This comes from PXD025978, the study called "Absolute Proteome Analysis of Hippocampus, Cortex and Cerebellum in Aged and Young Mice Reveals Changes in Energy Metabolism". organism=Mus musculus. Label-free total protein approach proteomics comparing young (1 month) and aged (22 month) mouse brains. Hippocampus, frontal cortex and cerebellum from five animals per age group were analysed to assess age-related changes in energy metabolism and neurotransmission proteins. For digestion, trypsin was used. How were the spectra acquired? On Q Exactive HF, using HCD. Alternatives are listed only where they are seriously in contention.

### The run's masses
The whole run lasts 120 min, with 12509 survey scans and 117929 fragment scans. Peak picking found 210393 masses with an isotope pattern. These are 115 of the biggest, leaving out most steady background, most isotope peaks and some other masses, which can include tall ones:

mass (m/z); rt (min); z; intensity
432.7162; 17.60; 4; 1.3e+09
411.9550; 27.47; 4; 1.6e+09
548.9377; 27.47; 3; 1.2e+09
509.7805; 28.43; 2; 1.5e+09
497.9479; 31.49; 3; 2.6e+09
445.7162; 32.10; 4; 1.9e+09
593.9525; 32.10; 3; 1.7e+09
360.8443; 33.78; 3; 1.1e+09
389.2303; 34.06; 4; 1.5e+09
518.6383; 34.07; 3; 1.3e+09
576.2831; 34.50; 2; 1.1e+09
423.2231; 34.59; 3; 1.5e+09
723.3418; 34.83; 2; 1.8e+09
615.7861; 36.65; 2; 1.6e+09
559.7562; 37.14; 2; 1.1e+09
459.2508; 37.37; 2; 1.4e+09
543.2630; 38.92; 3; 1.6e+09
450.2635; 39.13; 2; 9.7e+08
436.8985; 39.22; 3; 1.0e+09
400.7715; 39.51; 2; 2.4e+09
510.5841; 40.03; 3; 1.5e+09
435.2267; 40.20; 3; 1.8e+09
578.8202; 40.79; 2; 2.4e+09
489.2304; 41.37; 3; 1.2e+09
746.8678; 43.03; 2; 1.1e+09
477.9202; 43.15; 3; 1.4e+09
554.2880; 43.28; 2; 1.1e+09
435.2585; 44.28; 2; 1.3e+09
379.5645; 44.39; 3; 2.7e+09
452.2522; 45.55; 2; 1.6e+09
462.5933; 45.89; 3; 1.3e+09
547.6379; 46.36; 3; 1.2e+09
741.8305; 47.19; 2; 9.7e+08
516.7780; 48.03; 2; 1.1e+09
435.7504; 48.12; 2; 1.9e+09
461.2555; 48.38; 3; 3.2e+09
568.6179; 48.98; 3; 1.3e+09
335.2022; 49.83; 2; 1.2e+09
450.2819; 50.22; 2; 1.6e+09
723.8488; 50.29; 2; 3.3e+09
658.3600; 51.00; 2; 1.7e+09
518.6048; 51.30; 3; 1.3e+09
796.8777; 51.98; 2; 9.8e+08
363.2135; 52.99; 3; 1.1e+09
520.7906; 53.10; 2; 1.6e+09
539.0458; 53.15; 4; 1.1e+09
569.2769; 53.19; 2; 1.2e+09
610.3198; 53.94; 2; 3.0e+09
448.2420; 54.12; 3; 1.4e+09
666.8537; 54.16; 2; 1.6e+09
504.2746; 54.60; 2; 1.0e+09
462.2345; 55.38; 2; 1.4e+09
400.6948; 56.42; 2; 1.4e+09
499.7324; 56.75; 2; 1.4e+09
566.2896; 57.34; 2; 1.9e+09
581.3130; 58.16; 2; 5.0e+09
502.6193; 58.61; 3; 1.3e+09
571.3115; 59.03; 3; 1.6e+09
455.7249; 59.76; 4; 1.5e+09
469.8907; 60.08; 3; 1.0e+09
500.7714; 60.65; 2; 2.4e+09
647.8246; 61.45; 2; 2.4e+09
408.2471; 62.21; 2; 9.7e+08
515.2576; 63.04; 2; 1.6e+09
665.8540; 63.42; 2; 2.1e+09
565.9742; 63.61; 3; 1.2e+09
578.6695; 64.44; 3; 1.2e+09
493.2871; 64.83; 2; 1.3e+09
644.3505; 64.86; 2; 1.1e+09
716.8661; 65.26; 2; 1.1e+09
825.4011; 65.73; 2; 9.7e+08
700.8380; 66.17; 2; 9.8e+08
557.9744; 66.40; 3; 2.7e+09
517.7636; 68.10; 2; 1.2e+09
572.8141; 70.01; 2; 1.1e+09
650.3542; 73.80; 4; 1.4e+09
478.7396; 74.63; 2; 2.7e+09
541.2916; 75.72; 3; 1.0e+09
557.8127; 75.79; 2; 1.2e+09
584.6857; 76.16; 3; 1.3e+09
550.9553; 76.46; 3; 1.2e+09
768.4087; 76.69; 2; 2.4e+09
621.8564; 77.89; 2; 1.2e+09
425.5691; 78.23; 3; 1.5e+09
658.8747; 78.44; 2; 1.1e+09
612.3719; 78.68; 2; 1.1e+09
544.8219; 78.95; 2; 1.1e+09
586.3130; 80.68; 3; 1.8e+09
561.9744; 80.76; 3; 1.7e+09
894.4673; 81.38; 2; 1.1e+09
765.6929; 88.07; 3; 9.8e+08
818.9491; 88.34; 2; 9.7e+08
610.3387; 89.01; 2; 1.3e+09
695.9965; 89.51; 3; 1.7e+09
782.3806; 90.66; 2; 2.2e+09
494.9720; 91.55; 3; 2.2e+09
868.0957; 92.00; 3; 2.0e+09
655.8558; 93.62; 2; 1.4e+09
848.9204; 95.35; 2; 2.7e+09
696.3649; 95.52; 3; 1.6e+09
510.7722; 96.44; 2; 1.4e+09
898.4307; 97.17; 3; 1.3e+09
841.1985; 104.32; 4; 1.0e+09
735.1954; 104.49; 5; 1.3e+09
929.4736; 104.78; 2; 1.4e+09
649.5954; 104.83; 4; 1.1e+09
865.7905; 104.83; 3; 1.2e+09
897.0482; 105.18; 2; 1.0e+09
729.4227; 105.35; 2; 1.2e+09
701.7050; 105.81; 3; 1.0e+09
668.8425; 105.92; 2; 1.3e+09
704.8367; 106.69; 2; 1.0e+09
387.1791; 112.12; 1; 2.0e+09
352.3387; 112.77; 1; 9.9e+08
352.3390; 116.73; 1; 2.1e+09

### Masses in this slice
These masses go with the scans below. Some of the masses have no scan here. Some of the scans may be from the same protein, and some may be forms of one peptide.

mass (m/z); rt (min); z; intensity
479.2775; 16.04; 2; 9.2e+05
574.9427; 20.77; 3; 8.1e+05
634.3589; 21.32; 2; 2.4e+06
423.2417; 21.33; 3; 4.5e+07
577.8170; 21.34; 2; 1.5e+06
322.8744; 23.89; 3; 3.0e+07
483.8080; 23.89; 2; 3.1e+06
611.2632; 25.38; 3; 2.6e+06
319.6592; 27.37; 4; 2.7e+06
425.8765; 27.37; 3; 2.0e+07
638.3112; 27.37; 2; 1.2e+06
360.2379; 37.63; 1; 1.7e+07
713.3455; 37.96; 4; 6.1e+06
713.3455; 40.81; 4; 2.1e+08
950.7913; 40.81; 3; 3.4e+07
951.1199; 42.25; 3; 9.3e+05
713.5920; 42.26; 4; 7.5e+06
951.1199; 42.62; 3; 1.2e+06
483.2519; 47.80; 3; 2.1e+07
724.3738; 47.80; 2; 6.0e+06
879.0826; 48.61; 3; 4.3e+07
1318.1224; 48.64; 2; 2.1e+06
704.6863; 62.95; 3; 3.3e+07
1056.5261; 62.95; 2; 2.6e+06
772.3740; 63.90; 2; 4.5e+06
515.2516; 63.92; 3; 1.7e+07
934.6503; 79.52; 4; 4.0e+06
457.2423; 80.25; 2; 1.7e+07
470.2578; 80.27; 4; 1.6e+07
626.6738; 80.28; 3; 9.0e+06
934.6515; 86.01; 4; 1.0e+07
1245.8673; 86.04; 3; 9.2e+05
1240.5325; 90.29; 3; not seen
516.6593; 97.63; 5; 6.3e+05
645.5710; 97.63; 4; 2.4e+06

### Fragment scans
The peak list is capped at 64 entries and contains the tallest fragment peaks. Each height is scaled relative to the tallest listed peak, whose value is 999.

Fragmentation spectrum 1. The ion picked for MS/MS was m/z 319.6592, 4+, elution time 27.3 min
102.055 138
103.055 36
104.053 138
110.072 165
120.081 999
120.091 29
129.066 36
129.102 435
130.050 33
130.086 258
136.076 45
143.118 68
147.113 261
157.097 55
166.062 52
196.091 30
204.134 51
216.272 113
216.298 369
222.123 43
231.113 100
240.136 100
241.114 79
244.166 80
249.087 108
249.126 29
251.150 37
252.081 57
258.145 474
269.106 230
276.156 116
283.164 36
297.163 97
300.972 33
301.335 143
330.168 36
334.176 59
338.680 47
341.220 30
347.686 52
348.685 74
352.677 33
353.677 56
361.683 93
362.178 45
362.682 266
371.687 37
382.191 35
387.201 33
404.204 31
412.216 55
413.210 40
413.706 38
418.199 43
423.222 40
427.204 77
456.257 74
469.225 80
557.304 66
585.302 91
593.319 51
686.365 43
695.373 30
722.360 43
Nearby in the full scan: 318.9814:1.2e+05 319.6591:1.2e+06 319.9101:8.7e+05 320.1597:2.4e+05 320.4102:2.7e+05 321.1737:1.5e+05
Peptide matches:
* MHLREGEFEK, near certain, 99%
Identified fragments: 147.113 is y1 | 276.156 is y2 | 423.222 is y3 | 269.106 is b2 | 382.191 is b3 | 334.176 is b5^2 | 362.682 is b6^2 | 427.204 is b7^2 | 129.102 is y1-H2O | 130.086 is y1-NH3 | 258.145 is y2-H2O | 353.677 is b6-H2O^2 | 418.199 is b7-H2O^2 | 241.114 is a2 | 251.150 is int. HL | 456.257 is int. LREG | 102.055 is imm E | 104.053 is imm M | 110.072 is imm H | 120.081 is imm F

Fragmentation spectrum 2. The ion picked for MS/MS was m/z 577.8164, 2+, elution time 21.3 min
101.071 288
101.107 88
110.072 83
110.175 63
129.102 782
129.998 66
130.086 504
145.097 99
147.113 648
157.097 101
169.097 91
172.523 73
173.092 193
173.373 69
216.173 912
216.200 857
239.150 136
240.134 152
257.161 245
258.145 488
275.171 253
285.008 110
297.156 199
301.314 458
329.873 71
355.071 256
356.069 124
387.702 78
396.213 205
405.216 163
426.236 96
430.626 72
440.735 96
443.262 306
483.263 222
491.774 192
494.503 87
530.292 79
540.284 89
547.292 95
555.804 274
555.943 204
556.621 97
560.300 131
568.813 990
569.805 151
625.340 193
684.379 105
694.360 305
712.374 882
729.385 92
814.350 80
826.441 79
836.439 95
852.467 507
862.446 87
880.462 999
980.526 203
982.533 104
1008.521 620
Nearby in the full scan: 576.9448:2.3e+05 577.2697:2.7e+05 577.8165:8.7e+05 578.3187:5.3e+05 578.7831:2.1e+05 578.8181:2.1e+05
Peptide matches:
* ATPRGAASPAQK, near certain, 99%
Identified fragments: 147.113 is y1 | 275.171 is y2 | 443.262 is y4 | 530.292 is y5 | 729.385 is y8 | 982.533 is y10 | 491.774 is y10^2 | 173.092 is b2 | 483.263 is b5 | 625.340 is b7 | 712.374 is b8 | 405.216 is b9^2 | 880.462 is b10 | 440.735 is b10^2 | 1008.521 is b11 | 129.102 is y1-H2O | 130.086 is y1-NH3 | 257.161 is y2-H2O | 258.145 is y2-NH3 | 426.236 is y4-NH3 | 694.360 is b8-H2O | 396.213 is b9-H2O^2 | 862.446 is b10-H2O | 145.097 is a2 | 684.379 is a8 | 852.467 is a10 | 980.526 is a11 | 568.813 is prec-H2O^2 | 169.097 is int. PA | 297.156 is int. PAQ | 540.284 is int. PRGAAS | 101.071 is imm Q | 101.107 is imm K

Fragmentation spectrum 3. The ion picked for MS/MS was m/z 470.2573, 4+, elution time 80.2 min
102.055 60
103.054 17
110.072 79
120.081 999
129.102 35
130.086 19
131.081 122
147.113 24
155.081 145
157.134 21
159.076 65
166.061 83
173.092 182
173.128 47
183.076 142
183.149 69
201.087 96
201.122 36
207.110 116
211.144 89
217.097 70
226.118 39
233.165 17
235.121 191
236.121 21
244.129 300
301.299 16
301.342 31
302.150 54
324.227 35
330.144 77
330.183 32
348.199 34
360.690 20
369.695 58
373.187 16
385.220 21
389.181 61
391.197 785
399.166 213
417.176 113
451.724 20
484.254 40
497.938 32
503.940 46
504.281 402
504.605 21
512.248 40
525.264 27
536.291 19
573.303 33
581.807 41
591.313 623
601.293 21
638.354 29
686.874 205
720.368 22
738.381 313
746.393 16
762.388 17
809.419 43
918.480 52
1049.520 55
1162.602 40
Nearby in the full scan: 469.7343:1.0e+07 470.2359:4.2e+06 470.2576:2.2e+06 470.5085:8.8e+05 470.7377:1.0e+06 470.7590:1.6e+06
Peptide matches:
* SAIPHPLIMGVIRECGGK, near certain, 99%
Identified fragments: 147.113 is y1 | 131.081 is y3^2 | 762.388 is y7 | 918.480 is y9 | 1049.520 is y10 | 525.264 is y10^2 | 1162.602 is y11 | 581.807 is y11^2 | 638.354 is y12^2 | 686.874 is y13^2 | 503.940 is y14^3 | 536.291 is y15^3 | 159.076 is b2 | 129.102 is y1-H2O | 130.086 is y1-NH3 | 244.129 is y3-NH3 | 373.187 is y7-NH3^2 | 746.393 is y14-H2O^2 | 102.055 is imm E | 110.072 is imm H

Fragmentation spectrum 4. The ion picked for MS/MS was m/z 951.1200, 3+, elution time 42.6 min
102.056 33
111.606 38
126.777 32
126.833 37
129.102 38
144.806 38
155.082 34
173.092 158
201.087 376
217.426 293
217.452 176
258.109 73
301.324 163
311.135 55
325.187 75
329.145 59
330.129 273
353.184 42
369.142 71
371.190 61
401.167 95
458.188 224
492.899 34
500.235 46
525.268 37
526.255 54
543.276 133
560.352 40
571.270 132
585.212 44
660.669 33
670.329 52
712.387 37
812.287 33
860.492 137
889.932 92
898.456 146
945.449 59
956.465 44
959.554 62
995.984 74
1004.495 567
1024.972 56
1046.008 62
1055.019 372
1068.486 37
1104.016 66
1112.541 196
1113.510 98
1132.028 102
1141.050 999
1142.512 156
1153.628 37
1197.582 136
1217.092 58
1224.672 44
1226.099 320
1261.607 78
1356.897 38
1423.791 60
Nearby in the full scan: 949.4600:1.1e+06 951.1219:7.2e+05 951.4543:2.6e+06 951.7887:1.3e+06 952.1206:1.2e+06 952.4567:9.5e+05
Peptide matches:
* AEEAGIGDTPN(+0.98)QEDQAAGHVTQARVASK, near certain, 98%
Identified fragments: 560.352 is y5 | 860.492 is y8 | 959.554 is y9 | 1153.628 is y11 | 1224.672 is y12 | 1423.791 is y14 | 712.387 is y14^2 | 898.456 is y17^2 | 1004.495 is y19^2 | 1055.019 is y20^2 | 1112.541 is y21^2 | 1141.050 is y22^2 | 1197.582 is y23^2 | 1226.099 is y24^2 | 1261.607 is y25^2 | 201.087 is b2 | 330.129 is b3 | 401.167 is b4 | 458.188 is b5 | 571.270 is b6 | 129.102 is y1-H2O | 889.932 is y17-NH3^2 | 995.984 is y19-NH3^2 | 1046.008 is y20-H2O^2 | 1104.016 is y21-NH3^2 | 1132.028 is y22-H2O^2 | 1217.092 is y24-H2O^2 | 173.092 is a2 | 543.276 is a6 | 945.449 is prec-NH3^3 | 258.109 is int. QE | 371.190 is int. EAGI | 585.212 is int. PN(+0.98)QED | 102.056 is imm E

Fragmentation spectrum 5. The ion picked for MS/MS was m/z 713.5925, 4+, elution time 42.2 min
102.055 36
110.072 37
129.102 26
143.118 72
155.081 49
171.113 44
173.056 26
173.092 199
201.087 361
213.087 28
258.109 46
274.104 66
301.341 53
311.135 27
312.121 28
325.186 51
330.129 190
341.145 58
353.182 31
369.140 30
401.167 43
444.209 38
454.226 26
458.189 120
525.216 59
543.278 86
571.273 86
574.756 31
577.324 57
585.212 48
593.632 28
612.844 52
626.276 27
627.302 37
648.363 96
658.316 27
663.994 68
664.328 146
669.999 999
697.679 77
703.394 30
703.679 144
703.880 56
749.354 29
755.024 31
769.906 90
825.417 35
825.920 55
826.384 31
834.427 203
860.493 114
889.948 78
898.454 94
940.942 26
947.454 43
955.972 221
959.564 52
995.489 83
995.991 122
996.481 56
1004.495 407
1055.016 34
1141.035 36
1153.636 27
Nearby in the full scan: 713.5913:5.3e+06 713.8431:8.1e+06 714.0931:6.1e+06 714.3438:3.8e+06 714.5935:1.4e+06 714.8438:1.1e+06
The same neutral mass as scan 4, in a different charge state and at about the same time. The peaks in common include scan 4's b6, y8, y9, y11, y17^2, y19^2, y20^2 and y22^2.
Peptide matches:
* AEEAGIGDTPN(+0.98)QEDQAAGHVTQARVASK, near certain, 98%
Identified fragments: 860.493 is y8 | 959.564 is y9 | 1153.636 is y11 | 577.324 is y11^2 | 612.844 is y12^2 | 648.363 is y13^2 | 769.906 is y15^2 | 834.427 is y16^2 | 898.454 is y17^2 | 955.972 is y18^2 | 1004.495 is y19^2 | 669.999 is y19^3 | 1055.016 is y20^2 | 703.679 is y20^3 | 1141.035 is y22^2 | 201.087 is b2 | 330.129 is b3 | 401.167 is b4 | 458.189 is b5 | 571.273 is b6 | 129.102 is y1-H2O | 703.880 is y14-NH3^2 | 825.417 is y16-H2O^2 | 825.920 is y16-NH3^2 | 889.948 is y17-NH3^2 | 947.454 is y18-NH3^2 | 995.489 is y19-H2O^2 | 995.991 is y19-NH3^2 | 312.121 is b3-H2O | 173.092 is a2 | 543.278 is a6 | 143.118 is int. GI-CO | 171.113 is int. GI | 173.056 is int. GD | 213.087 is int. PN(+0.98) | 258.109 is int. QE | 274.104 is int. GDT | 341.145 is int. PN(+0.98)Q | 585.212 is int. PN(+0.98)QED | 102.055 is imm E | 110.072 is imm H

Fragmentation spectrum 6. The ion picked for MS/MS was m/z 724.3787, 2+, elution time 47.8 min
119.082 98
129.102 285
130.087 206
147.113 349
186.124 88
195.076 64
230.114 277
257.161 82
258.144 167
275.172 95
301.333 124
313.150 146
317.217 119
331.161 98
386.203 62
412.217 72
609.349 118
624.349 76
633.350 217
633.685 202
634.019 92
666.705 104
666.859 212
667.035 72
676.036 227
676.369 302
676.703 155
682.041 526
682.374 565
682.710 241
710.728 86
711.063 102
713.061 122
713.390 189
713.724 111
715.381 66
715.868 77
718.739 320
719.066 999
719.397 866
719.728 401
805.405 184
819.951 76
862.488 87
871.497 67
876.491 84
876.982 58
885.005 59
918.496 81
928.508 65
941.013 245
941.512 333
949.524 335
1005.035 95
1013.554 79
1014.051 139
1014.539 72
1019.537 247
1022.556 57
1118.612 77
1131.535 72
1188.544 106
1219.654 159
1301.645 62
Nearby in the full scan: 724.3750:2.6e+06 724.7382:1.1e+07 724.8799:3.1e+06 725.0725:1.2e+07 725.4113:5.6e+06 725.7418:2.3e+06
Peptide matches:
* DDRLLSSGSAEGLK, very likely, 90%
Identified fragments: 147.113 is y1 | 317.217 is y3 | 609.349 is y12^2 | 666.859 is y13^2 | 1131.535 is b11 | 1188.544 is b12 | 1301.645 is b13 | 129.102 is y1-H2O | 130.087 is y1-NH3 | 715.381 is prec-H2O^2 | 715.868 is prec-NH3^2

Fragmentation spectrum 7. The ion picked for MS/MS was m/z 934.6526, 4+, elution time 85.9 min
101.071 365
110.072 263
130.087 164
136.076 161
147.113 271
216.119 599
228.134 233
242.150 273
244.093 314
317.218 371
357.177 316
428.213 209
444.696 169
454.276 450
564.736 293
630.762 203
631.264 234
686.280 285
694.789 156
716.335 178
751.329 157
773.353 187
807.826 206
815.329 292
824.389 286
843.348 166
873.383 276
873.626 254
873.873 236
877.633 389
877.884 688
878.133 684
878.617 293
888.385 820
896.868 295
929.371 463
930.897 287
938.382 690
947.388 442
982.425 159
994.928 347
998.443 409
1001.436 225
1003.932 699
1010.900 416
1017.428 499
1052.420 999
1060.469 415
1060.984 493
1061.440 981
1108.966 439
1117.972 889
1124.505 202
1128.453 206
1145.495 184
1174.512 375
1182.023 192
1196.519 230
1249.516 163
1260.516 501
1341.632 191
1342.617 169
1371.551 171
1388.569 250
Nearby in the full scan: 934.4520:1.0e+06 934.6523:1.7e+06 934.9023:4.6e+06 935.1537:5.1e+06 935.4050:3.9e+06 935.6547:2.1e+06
Peptide matches:
* (+42.01)-ADPRQEFDTMEDHAGDYTLLQDQEGDM(+15.99)DHGLK, near certain, 99%
Identified fragments: 147.113 is y1 | 317.218 is y3 | 454.276 is y4 | 716.335 is y6 | 888.385 is y8 | 444.696 is y8^2 | 1017.428 is y9 | 1145.495 is y10 | 1260.516 is y11 | 630.762 is y11^2 | 1388.569 is y12 | 694.789 is y12^2 | 751.329 is y13^2 | 877.633 is y30^4 | 1001.436 is b8 | 807.826 is b13^2 | 843.348 is b14^2 | 929.371 is b16^2 | 1010.900 is b17^2 | 1117.972 is b19^2 | 1174.512 is b20^2 | 130.087 is y1-NH3 | 824.389 is y8-CH4SO | 1128.453 is y10-NH3 | 564.736 is y10-NH3^2 | 1196.519 is y11-CH4SO | 1371.551 is y12-NH3 | 686.280 is y12-NH3^2 | 1052.420 is b18-H2O^2 | 1108.966 is b19-H2O^2 | 242.150 is int. LQ | 244.093 is int. QD | 357.177 is int. LQD | 773.353 is int. PRQEFD | 101.071 is imm Q | 110.072 is imm H | 136.076 is imm Y | 631.264 is y11^2 isotope | 877.884 is y30^4 isotope | 878.133 is y30^4 2nd isotope

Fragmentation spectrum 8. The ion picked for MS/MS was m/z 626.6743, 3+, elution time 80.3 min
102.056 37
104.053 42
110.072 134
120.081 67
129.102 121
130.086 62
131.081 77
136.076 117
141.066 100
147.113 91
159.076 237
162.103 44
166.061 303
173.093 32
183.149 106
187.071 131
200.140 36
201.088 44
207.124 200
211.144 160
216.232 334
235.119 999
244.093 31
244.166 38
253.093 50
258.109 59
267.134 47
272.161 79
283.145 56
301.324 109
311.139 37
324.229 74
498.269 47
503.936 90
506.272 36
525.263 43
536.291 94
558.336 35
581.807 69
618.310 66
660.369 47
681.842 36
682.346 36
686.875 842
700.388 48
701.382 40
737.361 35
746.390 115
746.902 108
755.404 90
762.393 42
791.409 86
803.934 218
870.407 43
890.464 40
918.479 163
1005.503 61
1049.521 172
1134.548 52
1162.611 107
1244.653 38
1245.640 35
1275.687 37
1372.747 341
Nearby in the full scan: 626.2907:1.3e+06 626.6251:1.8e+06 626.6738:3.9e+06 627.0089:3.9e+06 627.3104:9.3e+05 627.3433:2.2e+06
Same neutral mass as scan 3, in a different charge state and at about the same time. Recurring here: scan 3's y7, y9, y10, y10^2, y11, y11^2, y13^2 and y15^3.
Peptide matches:
* SAIPHPLIMGVIRECGGK, near certain, 99%
Identified fragments: 147.113 is y1 | 131.081 is y3^2 | 762.393 is y7 | 918.479 is y9 | 1049.521 is y10 | 525.263 is y10^2 | 1162.611 is y11 | 581.807 is y11^2 | 1275.687 is y12 | 1372.747 is y13 | 686.875 is y13^2 | 755.404 is y14^2 | 803.934 is y15^2 | 536.291 is y15^3 | 159.076 is b2 | 272.161 is b3 | 506.272 is b5 | 129.102 is y1-H2O | 130.086 is y1-NH3 | 141.066 is b2-H2O | 244.166 is a3 | 183.149 is int. IP-CO | 207.124 is int. PH-CO | 211.144 is int. IP | 235.119 is int. PH | 324.229 is int. PLI | 558.336 is int. PHPLI | 102.056 is imm E | 104.053 is imm M | 110.072 is imm H
Likely also present: ADAEENLEDVMEEVRK (3+), giving 187.071 is b2 | 258.109 is b3 | 660.369 is y5 | 791.409 is y6 | 1005.503 is y8 | 1134.548 is y9

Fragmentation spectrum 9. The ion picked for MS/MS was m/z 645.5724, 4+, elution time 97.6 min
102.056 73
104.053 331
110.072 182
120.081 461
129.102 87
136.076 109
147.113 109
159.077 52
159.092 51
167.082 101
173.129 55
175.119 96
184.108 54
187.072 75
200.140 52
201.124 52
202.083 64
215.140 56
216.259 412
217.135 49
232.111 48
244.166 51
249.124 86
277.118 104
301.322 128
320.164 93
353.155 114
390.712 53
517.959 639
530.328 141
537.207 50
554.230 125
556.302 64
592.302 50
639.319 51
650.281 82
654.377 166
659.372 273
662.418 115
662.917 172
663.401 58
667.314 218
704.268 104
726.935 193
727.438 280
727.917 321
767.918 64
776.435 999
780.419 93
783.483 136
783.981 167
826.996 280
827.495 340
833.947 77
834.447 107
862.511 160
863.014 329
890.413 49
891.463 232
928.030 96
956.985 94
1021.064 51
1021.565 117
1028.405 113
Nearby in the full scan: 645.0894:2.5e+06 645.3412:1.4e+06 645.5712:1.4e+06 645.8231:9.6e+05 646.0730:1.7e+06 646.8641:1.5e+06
Peptide matches:
* TNHSNIMDDPFIREHIEELLR, near certain, 99%
Identified fragments: 175.119 is y1 | 530.328 is y4 | 659.372 is y5 | 654.377 is y10^2 | 727.917 is y11^2 | 776.435 is y12^2 | 517.959 is y12^3 | 833.947 is y13^2 | 556.302 is y13^3 | 891.463 is y14^2 | 956.985 is y15^2 | 353.155 is b3 | 554.230 is b5 | 667.314 is b6 | 1028.405 is b9 | 767.918 is y12-NH3^2 | 537.207 is b5-NH3 | 650.281 is b6-NH3 | 639.319 is a6 | 202.083 is int. SN | 780.419 is int. PFIREH | 102.056 is imm E | 104.053 is imm M | 110.072 is imm H | 120.081 is imm F | 834.447 is y13^2 isotope

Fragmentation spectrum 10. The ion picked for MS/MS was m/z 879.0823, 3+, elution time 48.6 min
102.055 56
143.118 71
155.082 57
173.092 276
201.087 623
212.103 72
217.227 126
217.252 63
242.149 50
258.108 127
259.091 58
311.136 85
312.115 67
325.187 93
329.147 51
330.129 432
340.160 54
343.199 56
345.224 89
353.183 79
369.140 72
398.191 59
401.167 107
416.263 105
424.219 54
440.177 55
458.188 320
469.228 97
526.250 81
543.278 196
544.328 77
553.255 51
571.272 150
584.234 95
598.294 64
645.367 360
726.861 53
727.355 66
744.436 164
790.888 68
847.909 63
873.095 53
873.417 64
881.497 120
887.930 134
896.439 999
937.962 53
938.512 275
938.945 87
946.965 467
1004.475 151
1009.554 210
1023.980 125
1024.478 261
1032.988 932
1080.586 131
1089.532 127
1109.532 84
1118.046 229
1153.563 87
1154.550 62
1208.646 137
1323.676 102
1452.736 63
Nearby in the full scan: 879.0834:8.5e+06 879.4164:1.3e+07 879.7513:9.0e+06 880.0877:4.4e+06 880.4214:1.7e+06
Against scan 4, this peptide measures about 216.11 Da lighter. Recurring here: scan 4's b2, b3, b4, b5 and b6. Moved by the same mass, divided by the ion's charge: that scan's y19^2 to 896.439 (y17^2 here), y20^2 to 946.965 (y18^2 here), y21^2 to 1004.475 (y19^2 here), y22^2 to 1032.988 (y20^2 here), y23^2 to 1089.532 (y21^2 here).
Peptide matches:
* AEEAGIGDTPNQEDQAAGHVTQARVA, near certain, 99%
Identified fragments: 345.224 is y3 | 416.263 is y4 | 544.328 is y5 | 645.367 is y6 | 744.436 is y7 | 881.497 is y8 | 938.512 is y9 | 1009.554 is y10 | 1080.586 is y11 | 1208.646 is y12 | 1323.676 is y13 | 1452.736 is y14 | 726.861 is y14^2 | 790.888 is y15^2 | 847.909 is y16^2 | 896.439 is y17^2 | 946.965 is y18^2 | 1004.475 is y19^2 | 1032.988 is y20^2 | 1089.532 is y21^2 | 1118.046 is y22^2 | 1153.563 is y23^2 | 201.087 is b2 | 330.129 is b3 | 401.167 is b4 | 458.188 is b5 | 571.272 is b6 | 887.930 is y17-NH3^2 | 937.962 is y18-H2O^2 | 1023.980 is y20-H2O^2 | 1024.478 is y20-NH3^2 | 1109.532 is y22-NH3^2 | 312.115 is b3-H2O | 440.177 is b5-H2O | 553.255 is b6-H2O | 173.092 is a2 | 543.278 is a6 | 873.417 is prec-NH3^3 | 212.103 is int. PN | 242.149 is int. AGI | 258.108 is int. QE | 259.091 is int. EE | 340.160 is int. PNQ | 584.234 is int. PNQED | 102.055 is imm E

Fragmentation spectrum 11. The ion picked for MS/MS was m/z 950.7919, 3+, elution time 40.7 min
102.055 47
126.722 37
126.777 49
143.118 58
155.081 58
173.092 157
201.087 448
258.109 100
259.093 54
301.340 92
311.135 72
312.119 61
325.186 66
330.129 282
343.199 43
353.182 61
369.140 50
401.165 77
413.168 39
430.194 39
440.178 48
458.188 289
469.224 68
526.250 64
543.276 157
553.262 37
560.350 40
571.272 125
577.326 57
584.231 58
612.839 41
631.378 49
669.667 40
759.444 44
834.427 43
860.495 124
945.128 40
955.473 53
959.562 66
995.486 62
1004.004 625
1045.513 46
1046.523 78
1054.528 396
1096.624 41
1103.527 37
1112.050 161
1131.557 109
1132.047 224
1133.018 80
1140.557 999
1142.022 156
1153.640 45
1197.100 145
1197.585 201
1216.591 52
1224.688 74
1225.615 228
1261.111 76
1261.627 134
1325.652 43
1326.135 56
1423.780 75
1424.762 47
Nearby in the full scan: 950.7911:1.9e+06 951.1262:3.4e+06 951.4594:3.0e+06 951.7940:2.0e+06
Compared with scan 4, the neutral mass is about 0.98 Da lighter. Recurring here: that scan's b5, b6, y5, y8, y9, y11, y12 and y14. Moved by the same mass, divided by the ion's charge: scan 4's y19^2 to 1004.004, y20^2 to 1054.528, y21^2 to 1112.050, y22^2 to 1140.557, y23^2 to 1197.100.
Peptide matches:
* AEEAGIGDTPNQEDQAAGHVTQARVASK, near certain, 99%
Identified fragments: 560.350 is y5 | 631.378 is y6 | 759.444 is y7 | 860.495 is y8 | 959.562 is y9 | 1096.624 is y10 | 1153.640 is y11 | 577.326 is y11^2 | 1224.688 is y12 | 612.839 is y12^2 | 1423.780 is y14 | 834.427 is y16^2 | 955.473 is y18^2 | 1004.004 is y19^2 | 1054.528 is y20^2 | 1112.050 is y21^2 | 1140.557 is y22^2 | 1197.100 is y23^2 | 1225.615 is y24^2 | 1261.111 is y25^2 | 1325.652 is y26^2 | 201.087 is b2 | 330.129 is b3 | 401.165 is b4 | 458.188 is b5 | 571.272 is b6 | 995.486 is y19-NH3^2 | 1045.513 is y20-H2O^2 | 1103.527 is y21-NH3^2 | 1131.557 is y22-H2O^2 | 1132.047 is y22-NH3^2 | 1216.591 is y24-H2O^2 | 312.119 is b3-H2O | 440.178 is b5-H2O | 553.262 is b6-H2O | 173.092 is a2 | 430.194 is a5 | 543.276 is a6 | 945.128 is prec-NH3^3 | 258.109 is int. QE | 259.093 is int. EE | 584.231 is int. PNQED | 102.055 is imm E

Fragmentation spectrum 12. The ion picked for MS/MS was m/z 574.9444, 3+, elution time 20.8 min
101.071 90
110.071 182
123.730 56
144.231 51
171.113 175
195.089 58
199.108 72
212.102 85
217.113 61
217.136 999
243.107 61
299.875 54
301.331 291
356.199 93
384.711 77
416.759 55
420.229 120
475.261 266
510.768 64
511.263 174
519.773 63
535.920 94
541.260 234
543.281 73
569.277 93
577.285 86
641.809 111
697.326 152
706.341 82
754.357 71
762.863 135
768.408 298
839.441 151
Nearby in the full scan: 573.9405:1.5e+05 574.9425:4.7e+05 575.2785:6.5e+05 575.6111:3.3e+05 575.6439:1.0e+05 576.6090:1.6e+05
Peptide matches:
* TPNQEDQAAGHVTQAR, near certain, 99%
Identified fragments: 475.261 is y4 | 356.199 is y6^2 | 768.408 is y7 | 384.711 is y7^2 | 839.441 is y8 | 420.229 is y8^2 | 519.773 is y10^2 | 577.285 is y11^2 | 641.809 is y12^2 | 762.863 is y14^2 | 541.260 is y15^3 | 199.108 is b2 | 510.768 is y10-H2O^2 | 511.263 is y10-NH3^2 | 697.326 is y13-NH3^2 | 754.357 is y14-NH3^2 | 171.113 is a2 | 569.277 is prec-NH3^3 | 195.089 is int. GH | 212.102 is int. PN | 243.107 is int. NQ | 101.071 is imm Q | 110.071 is imm H

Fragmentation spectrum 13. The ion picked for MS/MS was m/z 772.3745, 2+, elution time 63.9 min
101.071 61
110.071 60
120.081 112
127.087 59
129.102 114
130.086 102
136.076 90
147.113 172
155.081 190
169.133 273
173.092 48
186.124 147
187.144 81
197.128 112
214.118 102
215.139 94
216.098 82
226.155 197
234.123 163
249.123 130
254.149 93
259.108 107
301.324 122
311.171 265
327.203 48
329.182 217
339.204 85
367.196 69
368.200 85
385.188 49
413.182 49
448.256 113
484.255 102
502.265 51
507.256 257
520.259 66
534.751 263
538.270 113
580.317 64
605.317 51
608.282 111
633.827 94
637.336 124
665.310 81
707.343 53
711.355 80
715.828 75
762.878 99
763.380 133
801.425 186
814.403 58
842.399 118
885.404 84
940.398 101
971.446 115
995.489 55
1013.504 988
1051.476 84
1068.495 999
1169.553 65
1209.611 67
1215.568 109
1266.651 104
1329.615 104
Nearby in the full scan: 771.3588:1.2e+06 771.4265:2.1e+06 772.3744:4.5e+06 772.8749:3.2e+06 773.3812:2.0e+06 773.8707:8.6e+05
Peptide matches:
* LTNFPEMMNRYK, near certain, 99%
Identified fragments: 147.113 is y1 | 580.317 is y4 | 711.355 is y5 | 842.399 is y6 | 971.446 is y7 | 1068.495 is y8 | 534.751 is y8^2 | 1215.568 is y9 | 608.282 is y9^2 | 1329.615 is y10 | 665.310 is y10^2 | 715.828 is y11^2 | 215.139 is b2 | 329.182 is b3 | 129.102 is y1-H2O | 130.086 is y1-NH3 | 1051.476 is y8-NH3 | 197.128 is b2-H2O | 311.171 is b3-H2O | 187.144 is a2 | 763.380 is prec-H2O^2 | 216.098 is int. TN | 120.081 is imm F | 136.076 is imm Y

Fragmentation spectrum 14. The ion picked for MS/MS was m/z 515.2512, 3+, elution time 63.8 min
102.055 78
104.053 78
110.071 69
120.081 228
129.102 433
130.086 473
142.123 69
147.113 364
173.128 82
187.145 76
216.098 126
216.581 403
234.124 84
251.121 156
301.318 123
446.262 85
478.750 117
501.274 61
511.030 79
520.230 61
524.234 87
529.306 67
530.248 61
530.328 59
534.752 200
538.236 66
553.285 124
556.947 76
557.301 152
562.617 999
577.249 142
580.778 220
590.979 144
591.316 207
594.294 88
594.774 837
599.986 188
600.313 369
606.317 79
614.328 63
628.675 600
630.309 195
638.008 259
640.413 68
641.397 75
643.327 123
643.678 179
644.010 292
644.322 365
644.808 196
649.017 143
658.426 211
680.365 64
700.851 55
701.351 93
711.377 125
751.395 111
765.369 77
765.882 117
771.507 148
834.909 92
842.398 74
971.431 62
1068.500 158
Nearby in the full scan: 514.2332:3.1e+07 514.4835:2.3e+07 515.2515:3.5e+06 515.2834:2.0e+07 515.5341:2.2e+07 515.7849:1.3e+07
The same neutral mass as scan 13, at another charge and at about the same time. Recurring here: that scan's y1, y6, y7, y8 and y8^2.
Peptide matches:
* LTNFPEMMNRYK, very likely, 90%
Identified fragments: 147.113 is y1 | 842.398 is y6 | 971.431 is y7 | 1068.500 is y8 | 534.752 is y8^2 | 129.102 is y1-H2O | 130.086 is y1-NH3 | 187.145 is a2 | 102.055 is imm E | 104.053 is imm M | 120.081 is imm F

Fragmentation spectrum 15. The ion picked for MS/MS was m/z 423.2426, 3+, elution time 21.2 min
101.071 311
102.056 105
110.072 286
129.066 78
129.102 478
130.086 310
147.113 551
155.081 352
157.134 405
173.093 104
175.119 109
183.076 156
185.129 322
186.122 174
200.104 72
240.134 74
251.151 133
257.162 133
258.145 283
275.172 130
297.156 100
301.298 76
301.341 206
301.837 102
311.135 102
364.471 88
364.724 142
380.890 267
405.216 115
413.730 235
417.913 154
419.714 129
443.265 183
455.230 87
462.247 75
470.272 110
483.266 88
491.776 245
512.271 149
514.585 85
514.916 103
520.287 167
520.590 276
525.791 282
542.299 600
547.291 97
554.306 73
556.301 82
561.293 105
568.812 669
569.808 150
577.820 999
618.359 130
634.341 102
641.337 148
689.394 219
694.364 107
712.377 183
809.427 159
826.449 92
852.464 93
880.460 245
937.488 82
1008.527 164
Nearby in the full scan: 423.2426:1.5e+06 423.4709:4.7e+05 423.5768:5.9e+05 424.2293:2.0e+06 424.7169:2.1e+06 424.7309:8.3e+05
Compared with scan 2, the neutral mass is about 113.09 Da heavier. The two peak together, so the shorter may have broken off the longer in the ion source. The peaks in common include scan 2's y1, y2, y4 and y10^2.
Peptide matches:
* IATPRGAASPAQK, very likely, 95%
Identified fragments: 147.113 is y1 | 275.172 is y2 | 443.265 is y4 | 491.776 is y10^2 | 542.299 is y11^2 | 577.820 is y12^2 | 185.129 is b2 | 129.102 is y1-H2O | 130.086 is y1-NH3 | 257.162 is y2-H2O | 258.145 is y2-NH3 | 483.266 is y10-NH3^2 | 568.812 is y12-H2O^2 | 157.134 is a2 | 200.104 is int. GAA | 297.156 is int. PAQ | 101.071 is imm Q

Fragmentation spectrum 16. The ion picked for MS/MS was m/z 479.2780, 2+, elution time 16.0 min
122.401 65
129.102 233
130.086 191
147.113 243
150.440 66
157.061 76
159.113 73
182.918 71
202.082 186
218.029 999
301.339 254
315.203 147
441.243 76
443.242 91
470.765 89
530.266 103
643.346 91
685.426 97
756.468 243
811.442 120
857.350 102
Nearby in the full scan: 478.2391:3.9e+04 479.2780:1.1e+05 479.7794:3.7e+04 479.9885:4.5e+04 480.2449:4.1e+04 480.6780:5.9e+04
Peptide matches:
* SNATRIPAK, near certain, 99%
Identified fragments: 147.113 is y1 | 315.203 is y3 | 685.426 is y6 | 756.468 is y7 | 202.082 is b2 | 530.266 is b5 | 643.346 is b6 | 811.442 is b8 | 129.102 is y1-H2O | 130.086 is y1-NH3 | 470.765 is prec-NH3^2

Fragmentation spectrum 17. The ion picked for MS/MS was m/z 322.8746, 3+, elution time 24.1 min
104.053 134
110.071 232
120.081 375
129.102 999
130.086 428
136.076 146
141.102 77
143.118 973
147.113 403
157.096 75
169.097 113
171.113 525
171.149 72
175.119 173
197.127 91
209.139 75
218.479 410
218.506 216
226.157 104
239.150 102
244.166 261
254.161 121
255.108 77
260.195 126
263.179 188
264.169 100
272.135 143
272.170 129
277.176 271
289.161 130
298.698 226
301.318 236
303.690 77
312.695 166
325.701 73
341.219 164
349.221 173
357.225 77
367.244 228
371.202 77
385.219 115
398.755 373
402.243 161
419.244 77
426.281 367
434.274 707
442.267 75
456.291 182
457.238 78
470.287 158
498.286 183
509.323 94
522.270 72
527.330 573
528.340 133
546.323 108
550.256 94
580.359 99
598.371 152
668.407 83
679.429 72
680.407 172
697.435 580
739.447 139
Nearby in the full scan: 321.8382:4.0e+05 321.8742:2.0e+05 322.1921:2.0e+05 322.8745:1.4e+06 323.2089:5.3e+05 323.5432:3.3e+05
Peptide matches:
* VAVVRTPPK, near certain, 99%
Identified fragments: 147.113 is y1 | 244.166 is y2 | 341.219 is y3 | 442.267 is y4 | 598.371 is y5 | 697.435 is y6 | 349.221 is y6^2 | 398.755 is y7^2 | 434.274 is y8^2 | 171.113 is b2 | 263.179 is b5^2 | 129.102 is y1-H2O | 130.086 is y1-NH3 | 226.157 is y2-H2O | 580.359 is y5-H2O | 679.429 is y6-H2O | 680.407 is y6-NH3 | 402.243 is b8-NH3^2 | 143.118 is a2 | 357.225 is int. VRT | 426.281 is int. AVVR | 456.291 is int. VVRT

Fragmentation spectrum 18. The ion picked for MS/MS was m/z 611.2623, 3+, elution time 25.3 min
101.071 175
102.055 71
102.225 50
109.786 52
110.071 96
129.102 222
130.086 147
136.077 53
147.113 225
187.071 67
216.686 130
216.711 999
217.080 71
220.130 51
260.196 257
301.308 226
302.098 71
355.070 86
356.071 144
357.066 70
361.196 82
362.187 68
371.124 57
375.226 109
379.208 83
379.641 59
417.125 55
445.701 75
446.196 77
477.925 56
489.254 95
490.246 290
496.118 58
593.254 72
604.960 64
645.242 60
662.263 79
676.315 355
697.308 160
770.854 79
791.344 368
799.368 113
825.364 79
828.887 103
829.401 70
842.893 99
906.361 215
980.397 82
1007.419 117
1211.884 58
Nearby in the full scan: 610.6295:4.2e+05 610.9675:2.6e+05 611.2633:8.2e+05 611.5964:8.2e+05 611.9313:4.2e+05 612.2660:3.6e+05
Peptide matches:
* QLHQSCQTDDGEDDLK, near certain, 99%
Identified fragments: 147.113 is y1 | 260.196 is y2 | 375.226 is y3 | 490.246 is y4 | 676.315 is y6 | 791.344 is y7 | 906.361 is y8 | 1007.419 is y9 | 379.208 is b3 | 697.308 is b6 | 825.364 is b7 | 129.102 is y1-H2O | 130.086 is y1-NH3 | 361.196 is b3-H2O | 362.187 is b3-NH3 | 489.254 is b4-H2O | 101.071 is a1 | 187.071 is int. GE | 217.080 is int. TD | 302.098 is int. DGE | 417.125 is int. DDGE | 102.055 is imm E | 110.071 is imm H

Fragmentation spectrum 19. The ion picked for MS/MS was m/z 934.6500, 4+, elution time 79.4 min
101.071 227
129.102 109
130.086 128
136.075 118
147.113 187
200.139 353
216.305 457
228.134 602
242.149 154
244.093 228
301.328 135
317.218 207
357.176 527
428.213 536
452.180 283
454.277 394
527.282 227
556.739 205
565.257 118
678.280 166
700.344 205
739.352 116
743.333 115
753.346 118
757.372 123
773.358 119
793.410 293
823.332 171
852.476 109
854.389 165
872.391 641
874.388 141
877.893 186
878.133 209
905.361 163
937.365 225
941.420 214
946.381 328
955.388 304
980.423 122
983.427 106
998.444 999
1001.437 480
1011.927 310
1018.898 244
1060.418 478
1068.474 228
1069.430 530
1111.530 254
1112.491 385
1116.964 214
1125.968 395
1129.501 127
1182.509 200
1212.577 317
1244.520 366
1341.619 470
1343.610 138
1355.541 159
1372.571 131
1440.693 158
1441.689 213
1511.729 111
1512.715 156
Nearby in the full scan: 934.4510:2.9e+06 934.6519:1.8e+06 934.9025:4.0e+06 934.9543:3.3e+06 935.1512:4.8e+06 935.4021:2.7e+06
Same precursor as scan 7, but 7 min earlier. A modification may sit on another residue here, which would move the fragments between the two sites. Recurring here: that scan's b8, y1, y3 and y4.
Peptide matches:
* (+42.01)-ADPRQEFDTM(+15.99)EDHAGDYTLLQDQEGDMDHGLK, very likely, 90%
Identified fragments: 147.113 is y1 | 317.218 is y3 | 454.277 is y4 | 700.344 is y6 | 872.391 is y8 | 1129.501 is y10 | 565.257 is y10^2 | 1244.520 is y11 | 1372.571 is y12 | 743.333 is y13^2 | 1001.437 is b8 | 937.365 is b16^2 | 1018.898 is b17^2 | 1069.430 is b18^2 | 1125.968 is b19^2 | 1182.509 is b20^2 | 129.102 is y1-H2O | 130.086 is y1-NH3 | 854.389 is y8-H2O | 556.739 is y10-NH3^2 | 1355.541 is y12-NH3 | 678.280 is y12-NH3^2 | 983.427 is b8-H2O | 1060.418 is b18-H2O^2 | 1116.964 is b19-H2O^2 | 242.149 is int. LQ | 244.093 is int. QD | 773.358 is int. PRQEFD | 101.071 is imm Q | 136.075 is imm Y
Likely also present: NLEAVETLGSTSTICSDK (2+), giving 228.134 is b2 | 357.176 is b3 | 428.213 is b4 | 452.180 is y4 | 527.282 is b5 | 753.346 is y7 | 757.372 is b7 | 941.420 is y9 | 998.444 is y10 | 1111.530 is y11 | 1212.577 is y12 | 1341.619 is y13 | 1440.693 is y14 | 1511.729 is y15

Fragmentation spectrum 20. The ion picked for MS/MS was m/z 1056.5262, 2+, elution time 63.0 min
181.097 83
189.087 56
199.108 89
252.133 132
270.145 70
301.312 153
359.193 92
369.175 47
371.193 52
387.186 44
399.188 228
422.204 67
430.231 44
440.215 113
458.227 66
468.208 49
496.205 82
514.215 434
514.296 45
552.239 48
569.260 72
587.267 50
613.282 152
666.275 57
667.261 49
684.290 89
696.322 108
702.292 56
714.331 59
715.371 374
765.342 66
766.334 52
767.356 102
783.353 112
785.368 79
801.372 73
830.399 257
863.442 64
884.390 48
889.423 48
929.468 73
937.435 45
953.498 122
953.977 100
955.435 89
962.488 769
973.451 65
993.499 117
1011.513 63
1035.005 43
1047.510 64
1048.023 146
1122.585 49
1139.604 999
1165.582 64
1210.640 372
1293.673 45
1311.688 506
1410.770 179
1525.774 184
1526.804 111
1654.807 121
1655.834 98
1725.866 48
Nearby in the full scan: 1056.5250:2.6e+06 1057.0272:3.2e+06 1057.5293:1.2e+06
Peptide matches:
* STPTAEDVTAPLVDERAPDK, near certain, 99%
Identified fragments: 359.193 is y3 | 430.231 is y4 | 715.371 is y6 | 830.399 is y7 | 929.468 is y8 | 1139.604 is y10 | 1210.640 is y11 | 1311.688 is y12 | 1410.770 is y13 | 1525.774 is y14 | 1654.807 is y15 | 1725.866 is y16 | 863.442 is y16^2 | 962.488 is y18^2 | 189.087 is b2 | 387.186 is b4 | 458.227 is b5 | 587.267 is b6 | 702.292 is b7 | 801.372 is b8 | 973.451 is b10 | 1122.585 is y10-NH3 | 1293.673 is y12-H2O | 953.977 is y18-NH3^2 | 369.175 is b4-H2O | 440.215 is b5-H2O | 569.260 is b6-H2O | 684.290 is b7-H2O | 783.353 is b8-H2O | 884.390 is b9-H2O | 955.435 is b10-H2O | 1165.582 is b12-H2O | 1047.510 is prec-H2O^2 | 1048.023 is prec-NH3^2 | 181.097 is int. TP-H2O | 199.108 is int. TP | 252.133 is int. PTA-H2O | 270.145 is int. PTA | 371.193 is int. TPTA | 399.188 is int. PTAE | 514.215 is int. PTAED | 613.282 is int. PTAEDV

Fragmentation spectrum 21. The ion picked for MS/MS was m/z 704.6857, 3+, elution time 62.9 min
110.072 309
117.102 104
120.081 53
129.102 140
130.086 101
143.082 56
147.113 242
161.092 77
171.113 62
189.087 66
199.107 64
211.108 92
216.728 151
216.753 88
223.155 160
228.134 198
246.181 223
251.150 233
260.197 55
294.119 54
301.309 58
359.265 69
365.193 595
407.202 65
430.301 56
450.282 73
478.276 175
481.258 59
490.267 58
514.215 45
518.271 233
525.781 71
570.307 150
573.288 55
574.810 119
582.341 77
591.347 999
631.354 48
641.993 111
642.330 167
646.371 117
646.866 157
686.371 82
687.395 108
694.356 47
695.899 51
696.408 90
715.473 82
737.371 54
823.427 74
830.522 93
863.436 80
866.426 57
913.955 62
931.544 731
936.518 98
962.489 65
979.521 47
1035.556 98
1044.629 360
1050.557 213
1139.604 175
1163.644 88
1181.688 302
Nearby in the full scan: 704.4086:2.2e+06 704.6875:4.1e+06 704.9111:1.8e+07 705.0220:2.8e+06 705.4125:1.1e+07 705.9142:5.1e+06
Same neutral mass as scan 20, in a different charge state and at about the same time. Recurring here: scan 20's b2, y10, y16^2 and y18^2.
Peptide matches:
* STPTAEDVTAPLVDERAPDK, very likely, 90%
Identified fragments: 147.113 is y1 | 1139.604 is y10 | 570.307 is y10^2 | 863.436 is y16^2 | 913.955 is y17^2 | 962.489 is y18^2 | 641.993 is y18^3 | 189.087 is b2 | 129.102 is y1-H2O | 130.086 is y1-NH3 | 161.092 is a2 | 642.330 is y18^3 isotope

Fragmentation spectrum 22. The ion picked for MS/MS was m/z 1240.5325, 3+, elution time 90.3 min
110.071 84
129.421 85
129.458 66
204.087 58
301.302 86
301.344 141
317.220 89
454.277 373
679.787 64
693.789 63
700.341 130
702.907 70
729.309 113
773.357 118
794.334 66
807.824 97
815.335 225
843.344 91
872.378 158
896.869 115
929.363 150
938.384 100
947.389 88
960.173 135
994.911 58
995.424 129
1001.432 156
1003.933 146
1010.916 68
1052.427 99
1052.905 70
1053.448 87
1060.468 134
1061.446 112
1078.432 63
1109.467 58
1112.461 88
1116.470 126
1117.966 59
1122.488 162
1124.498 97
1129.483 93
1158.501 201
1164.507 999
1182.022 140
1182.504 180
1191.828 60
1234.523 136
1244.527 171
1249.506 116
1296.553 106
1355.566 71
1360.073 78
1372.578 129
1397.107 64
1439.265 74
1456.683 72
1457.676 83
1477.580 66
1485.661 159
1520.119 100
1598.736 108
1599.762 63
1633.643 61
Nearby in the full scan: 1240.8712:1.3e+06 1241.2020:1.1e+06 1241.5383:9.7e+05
Compared with scan 19, the neutral mass is about 16.00 Da lighter. The peaks in common include scan 19's b8, y3, y4, y6, y8, y10, y11 and y12. Moved by the same mass, divided by the ion's charge: that scan's b16^2 to 929.363, b17^2 to 1010.916, b18^2 to 1061.446, b19^2 to 1117.966.
Peptide matches:
* (+42.01)-ADPRQEFDTMEDHAGDYTLLQDQEGDMDHGLK, near certain, 99%
Identified fragments: 317.220 is y3 | 454.277 is y4 | 700.341 is y6 | 872.378 is y8 | 1129.483 is y10 | 1244.527 is y11 | 1372.578 is y12 | 1485.661 is y13 | 1598.736 is y14 | 1164.507 is y30^3 | 1001.432 is b8 | 1477.580 is b12 | 807.824 is b13^2 | 843.344 is b14^2 | 929.363 is b16^2 | 1010.916 is b17^2 | 1061.446 is b18^2 | 1117.966 is b19^2 | 1360.073 is b23^2 | 1633.643 is b28^2 | 1112.461 is y10-NH3 | 1355.566 is y12-NH3 | 1052.427 is b18-H2O^2 | 1052.905 is b18-NH3^2 | 1109.467 is b19-NH3^2 | 1234.523 is prec-H2O^3 | 773.357 is int. PRQEFD | 110.071 is imm H

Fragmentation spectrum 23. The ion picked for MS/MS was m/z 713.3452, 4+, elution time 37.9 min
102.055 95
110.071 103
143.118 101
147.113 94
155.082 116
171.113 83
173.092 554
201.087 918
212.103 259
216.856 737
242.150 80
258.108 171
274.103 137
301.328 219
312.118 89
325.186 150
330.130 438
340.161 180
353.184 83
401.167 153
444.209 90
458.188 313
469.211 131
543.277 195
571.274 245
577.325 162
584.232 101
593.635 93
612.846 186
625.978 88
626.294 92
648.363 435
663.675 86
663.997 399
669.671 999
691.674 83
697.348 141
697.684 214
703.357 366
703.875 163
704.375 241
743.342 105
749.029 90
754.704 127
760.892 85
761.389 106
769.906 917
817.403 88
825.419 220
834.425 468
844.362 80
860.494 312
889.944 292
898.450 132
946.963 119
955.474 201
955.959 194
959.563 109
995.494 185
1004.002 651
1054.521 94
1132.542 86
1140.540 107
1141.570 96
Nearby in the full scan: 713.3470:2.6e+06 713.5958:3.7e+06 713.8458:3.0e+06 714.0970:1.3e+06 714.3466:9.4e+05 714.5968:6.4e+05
Same neutral mass as scan 11, in a different charge state, but 3 min earlier. Recurring here: scan 11's y9, y11^2, y12^2, y16^2, y18^2, y19^2, y20^2 and y22^2.
Peptide matches:
* AEEAGIGDTPNQEDQAAGHVTQARVASK, near certain, 99%
Identified fragments: 147.113 is y1 | 860.494 is y8 | 959.563 is y9 | 577.325 is y11^2 | 612.846 is y12^2 | 648.363 is y13^2 | 769.906 is y15^2 | 834.425 is y16^2 | 898.450 is y17^2 | 955.474 is y18^2 | 1004.002 is y19^2 | 669.671 is y19^3 | 1054.521 is y20^2 | 703.357 is y20^3 | 1140.540 is y22^2 | 817.403 is y24^3 | 201.087 is b2 | 330.130 is b3 | 401.167 is b4 | 458.188 is b5 | 571.274 is b6 | 844.362 is b9 | 703.875 is y14-NH3^2 | 760.892 is y15-H2O^2 | 761.389 is y15-NH3^2 | 825.419 is y16-H2O^2 | 889.944 is y17-NH3^2 | 946.963 is y18-NH3^2 | 995.494 is y19-NH3^2 | 312.118 is b3-H2O | 173.092 is a2 | 543.277 is a6 | 143.118 is int. GI-CO | 171.113 is int. GI | 212.103 is int. PN | 242.150 is int. AGI | 258.108 is int. QE | 274.103 is int. GDT | 340.161 is int. PNQ | 584.232 is int. PNQED | 102.055 is imm E | 110.071 is imm H | 704.375 is y14-NH3^2 isotope

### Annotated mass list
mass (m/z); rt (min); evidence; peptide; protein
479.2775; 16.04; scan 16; SNATRIPAK; Mapt
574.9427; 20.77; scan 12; TPNQEDQAAGHVTQAR; a variant or close relative of Mapt
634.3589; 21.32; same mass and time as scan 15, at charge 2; IATPRGAASPAQK; Mapt
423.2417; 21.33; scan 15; IATPRGAASPAQK; Mapt
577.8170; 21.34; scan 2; ATPRGAASPAQK; Mapt
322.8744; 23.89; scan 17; VAVVRTPPK; Mapt
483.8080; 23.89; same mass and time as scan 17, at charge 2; VAVVRTPPK; Mapt
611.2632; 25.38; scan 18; QLHQSCQTDDGEDDLK; Cops2
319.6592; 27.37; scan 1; MHLREGEFEK; Cops2
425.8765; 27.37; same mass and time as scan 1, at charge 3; MHLREGEFEK; Cops2
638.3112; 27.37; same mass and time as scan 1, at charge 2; MHLREGEFEK; Cops2
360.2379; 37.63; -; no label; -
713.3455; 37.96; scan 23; AEEAGIGDTPNQEDQAAGHVTQARVASK; a variant or close relative of Mapt
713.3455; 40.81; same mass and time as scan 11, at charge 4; AEEAGIGDTPNQEDQAAGHVTQARVASK; a variant or close relative of Mapt
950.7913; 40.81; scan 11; AEEAGIGDTPNQEDQAAGHVTQARVASK; a variant or close relative of Mapt
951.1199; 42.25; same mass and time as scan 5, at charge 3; AEEAGIGDTPN(+0.98)QEDQAAGHVTQARVASK; a variant or close relative of Mapt
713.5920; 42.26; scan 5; AEEAGIGDTPN(+0.98)QEDQAAGHVTQARVASK; a variant or close relative of Mapt
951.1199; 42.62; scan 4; AEEAGIGDTPN(+0.98)QEDQAAGHVTQARVASK; a variant or close relative of Mapt
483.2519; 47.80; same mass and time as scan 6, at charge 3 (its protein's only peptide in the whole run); DDRLLSSGSAEGLK; Iglon5 (rests on one peptide)
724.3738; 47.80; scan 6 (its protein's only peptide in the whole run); DDRLLSSGSAEGLK; Iglon5 (rests on one peptide)
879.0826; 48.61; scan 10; AEEAGIGDTPNQEDQAAGHVTQARVA; a variant or close relative of Mapt
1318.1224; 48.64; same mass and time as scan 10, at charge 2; AEEAGIGDTPNQEDQAAGHVTQARVA; a variant or close relative of Mapt
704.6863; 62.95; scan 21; STPTAEDVTAPLVDERAPDK; Mapt
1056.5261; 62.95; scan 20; STPTAEDVTAPLVDERAPDK; Mapt
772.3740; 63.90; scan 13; LTNFPEMMNRYK; Cops2
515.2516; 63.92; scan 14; LTNFPEMMNRYK; Cops2
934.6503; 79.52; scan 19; (+42.01)-ADPRQEFDTM(+15.99)EDHAGDYTLLQDQEGDMDHGLK; Mapt
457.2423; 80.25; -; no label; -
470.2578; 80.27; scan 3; SAIPHPLIMGVIRECGGK; Cops2
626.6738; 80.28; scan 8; SAIPHPLIMGVIRECGGK; Cops2
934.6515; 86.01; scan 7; (+42.01)-ADPRQEFDTMEDHAGDYTLLQDQEGDM(+15.99)DHGLK; Mapt
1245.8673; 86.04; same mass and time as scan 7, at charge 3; (+42.01)-ADPRQEFDTMEDHAGDYTLLQDQEGDM(+15.99)DHGLK; Mapt
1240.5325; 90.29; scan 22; (+42.01)-ADPRQEFDTMEDHAGDYTLLQDQEGDMDHGLK; Mapt
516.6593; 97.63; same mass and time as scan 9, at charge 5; TNHSNIMDDPFIREHIEELLR; Cops2
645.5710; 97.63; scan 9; TNHSNIMDDPFIREHIEELLR; Cops2

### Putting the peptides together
- Scans 1, 3, 8, 9, 13, 14 and 18: 5 peptides of COP9 signalosome complex subunit 2 (Cops2, P61202). These scans cover residues 82-93, 174-189, 226-253 and 332-352 of its 443 residues.
- Scans 2, 4, 5, 7, 10, 11, 12, 15, 16, 17, 19, 20, 21, 22 and 23: 9 peptides of Microtubule-associated protein tau (Mapt, P10637) or of its close relatives.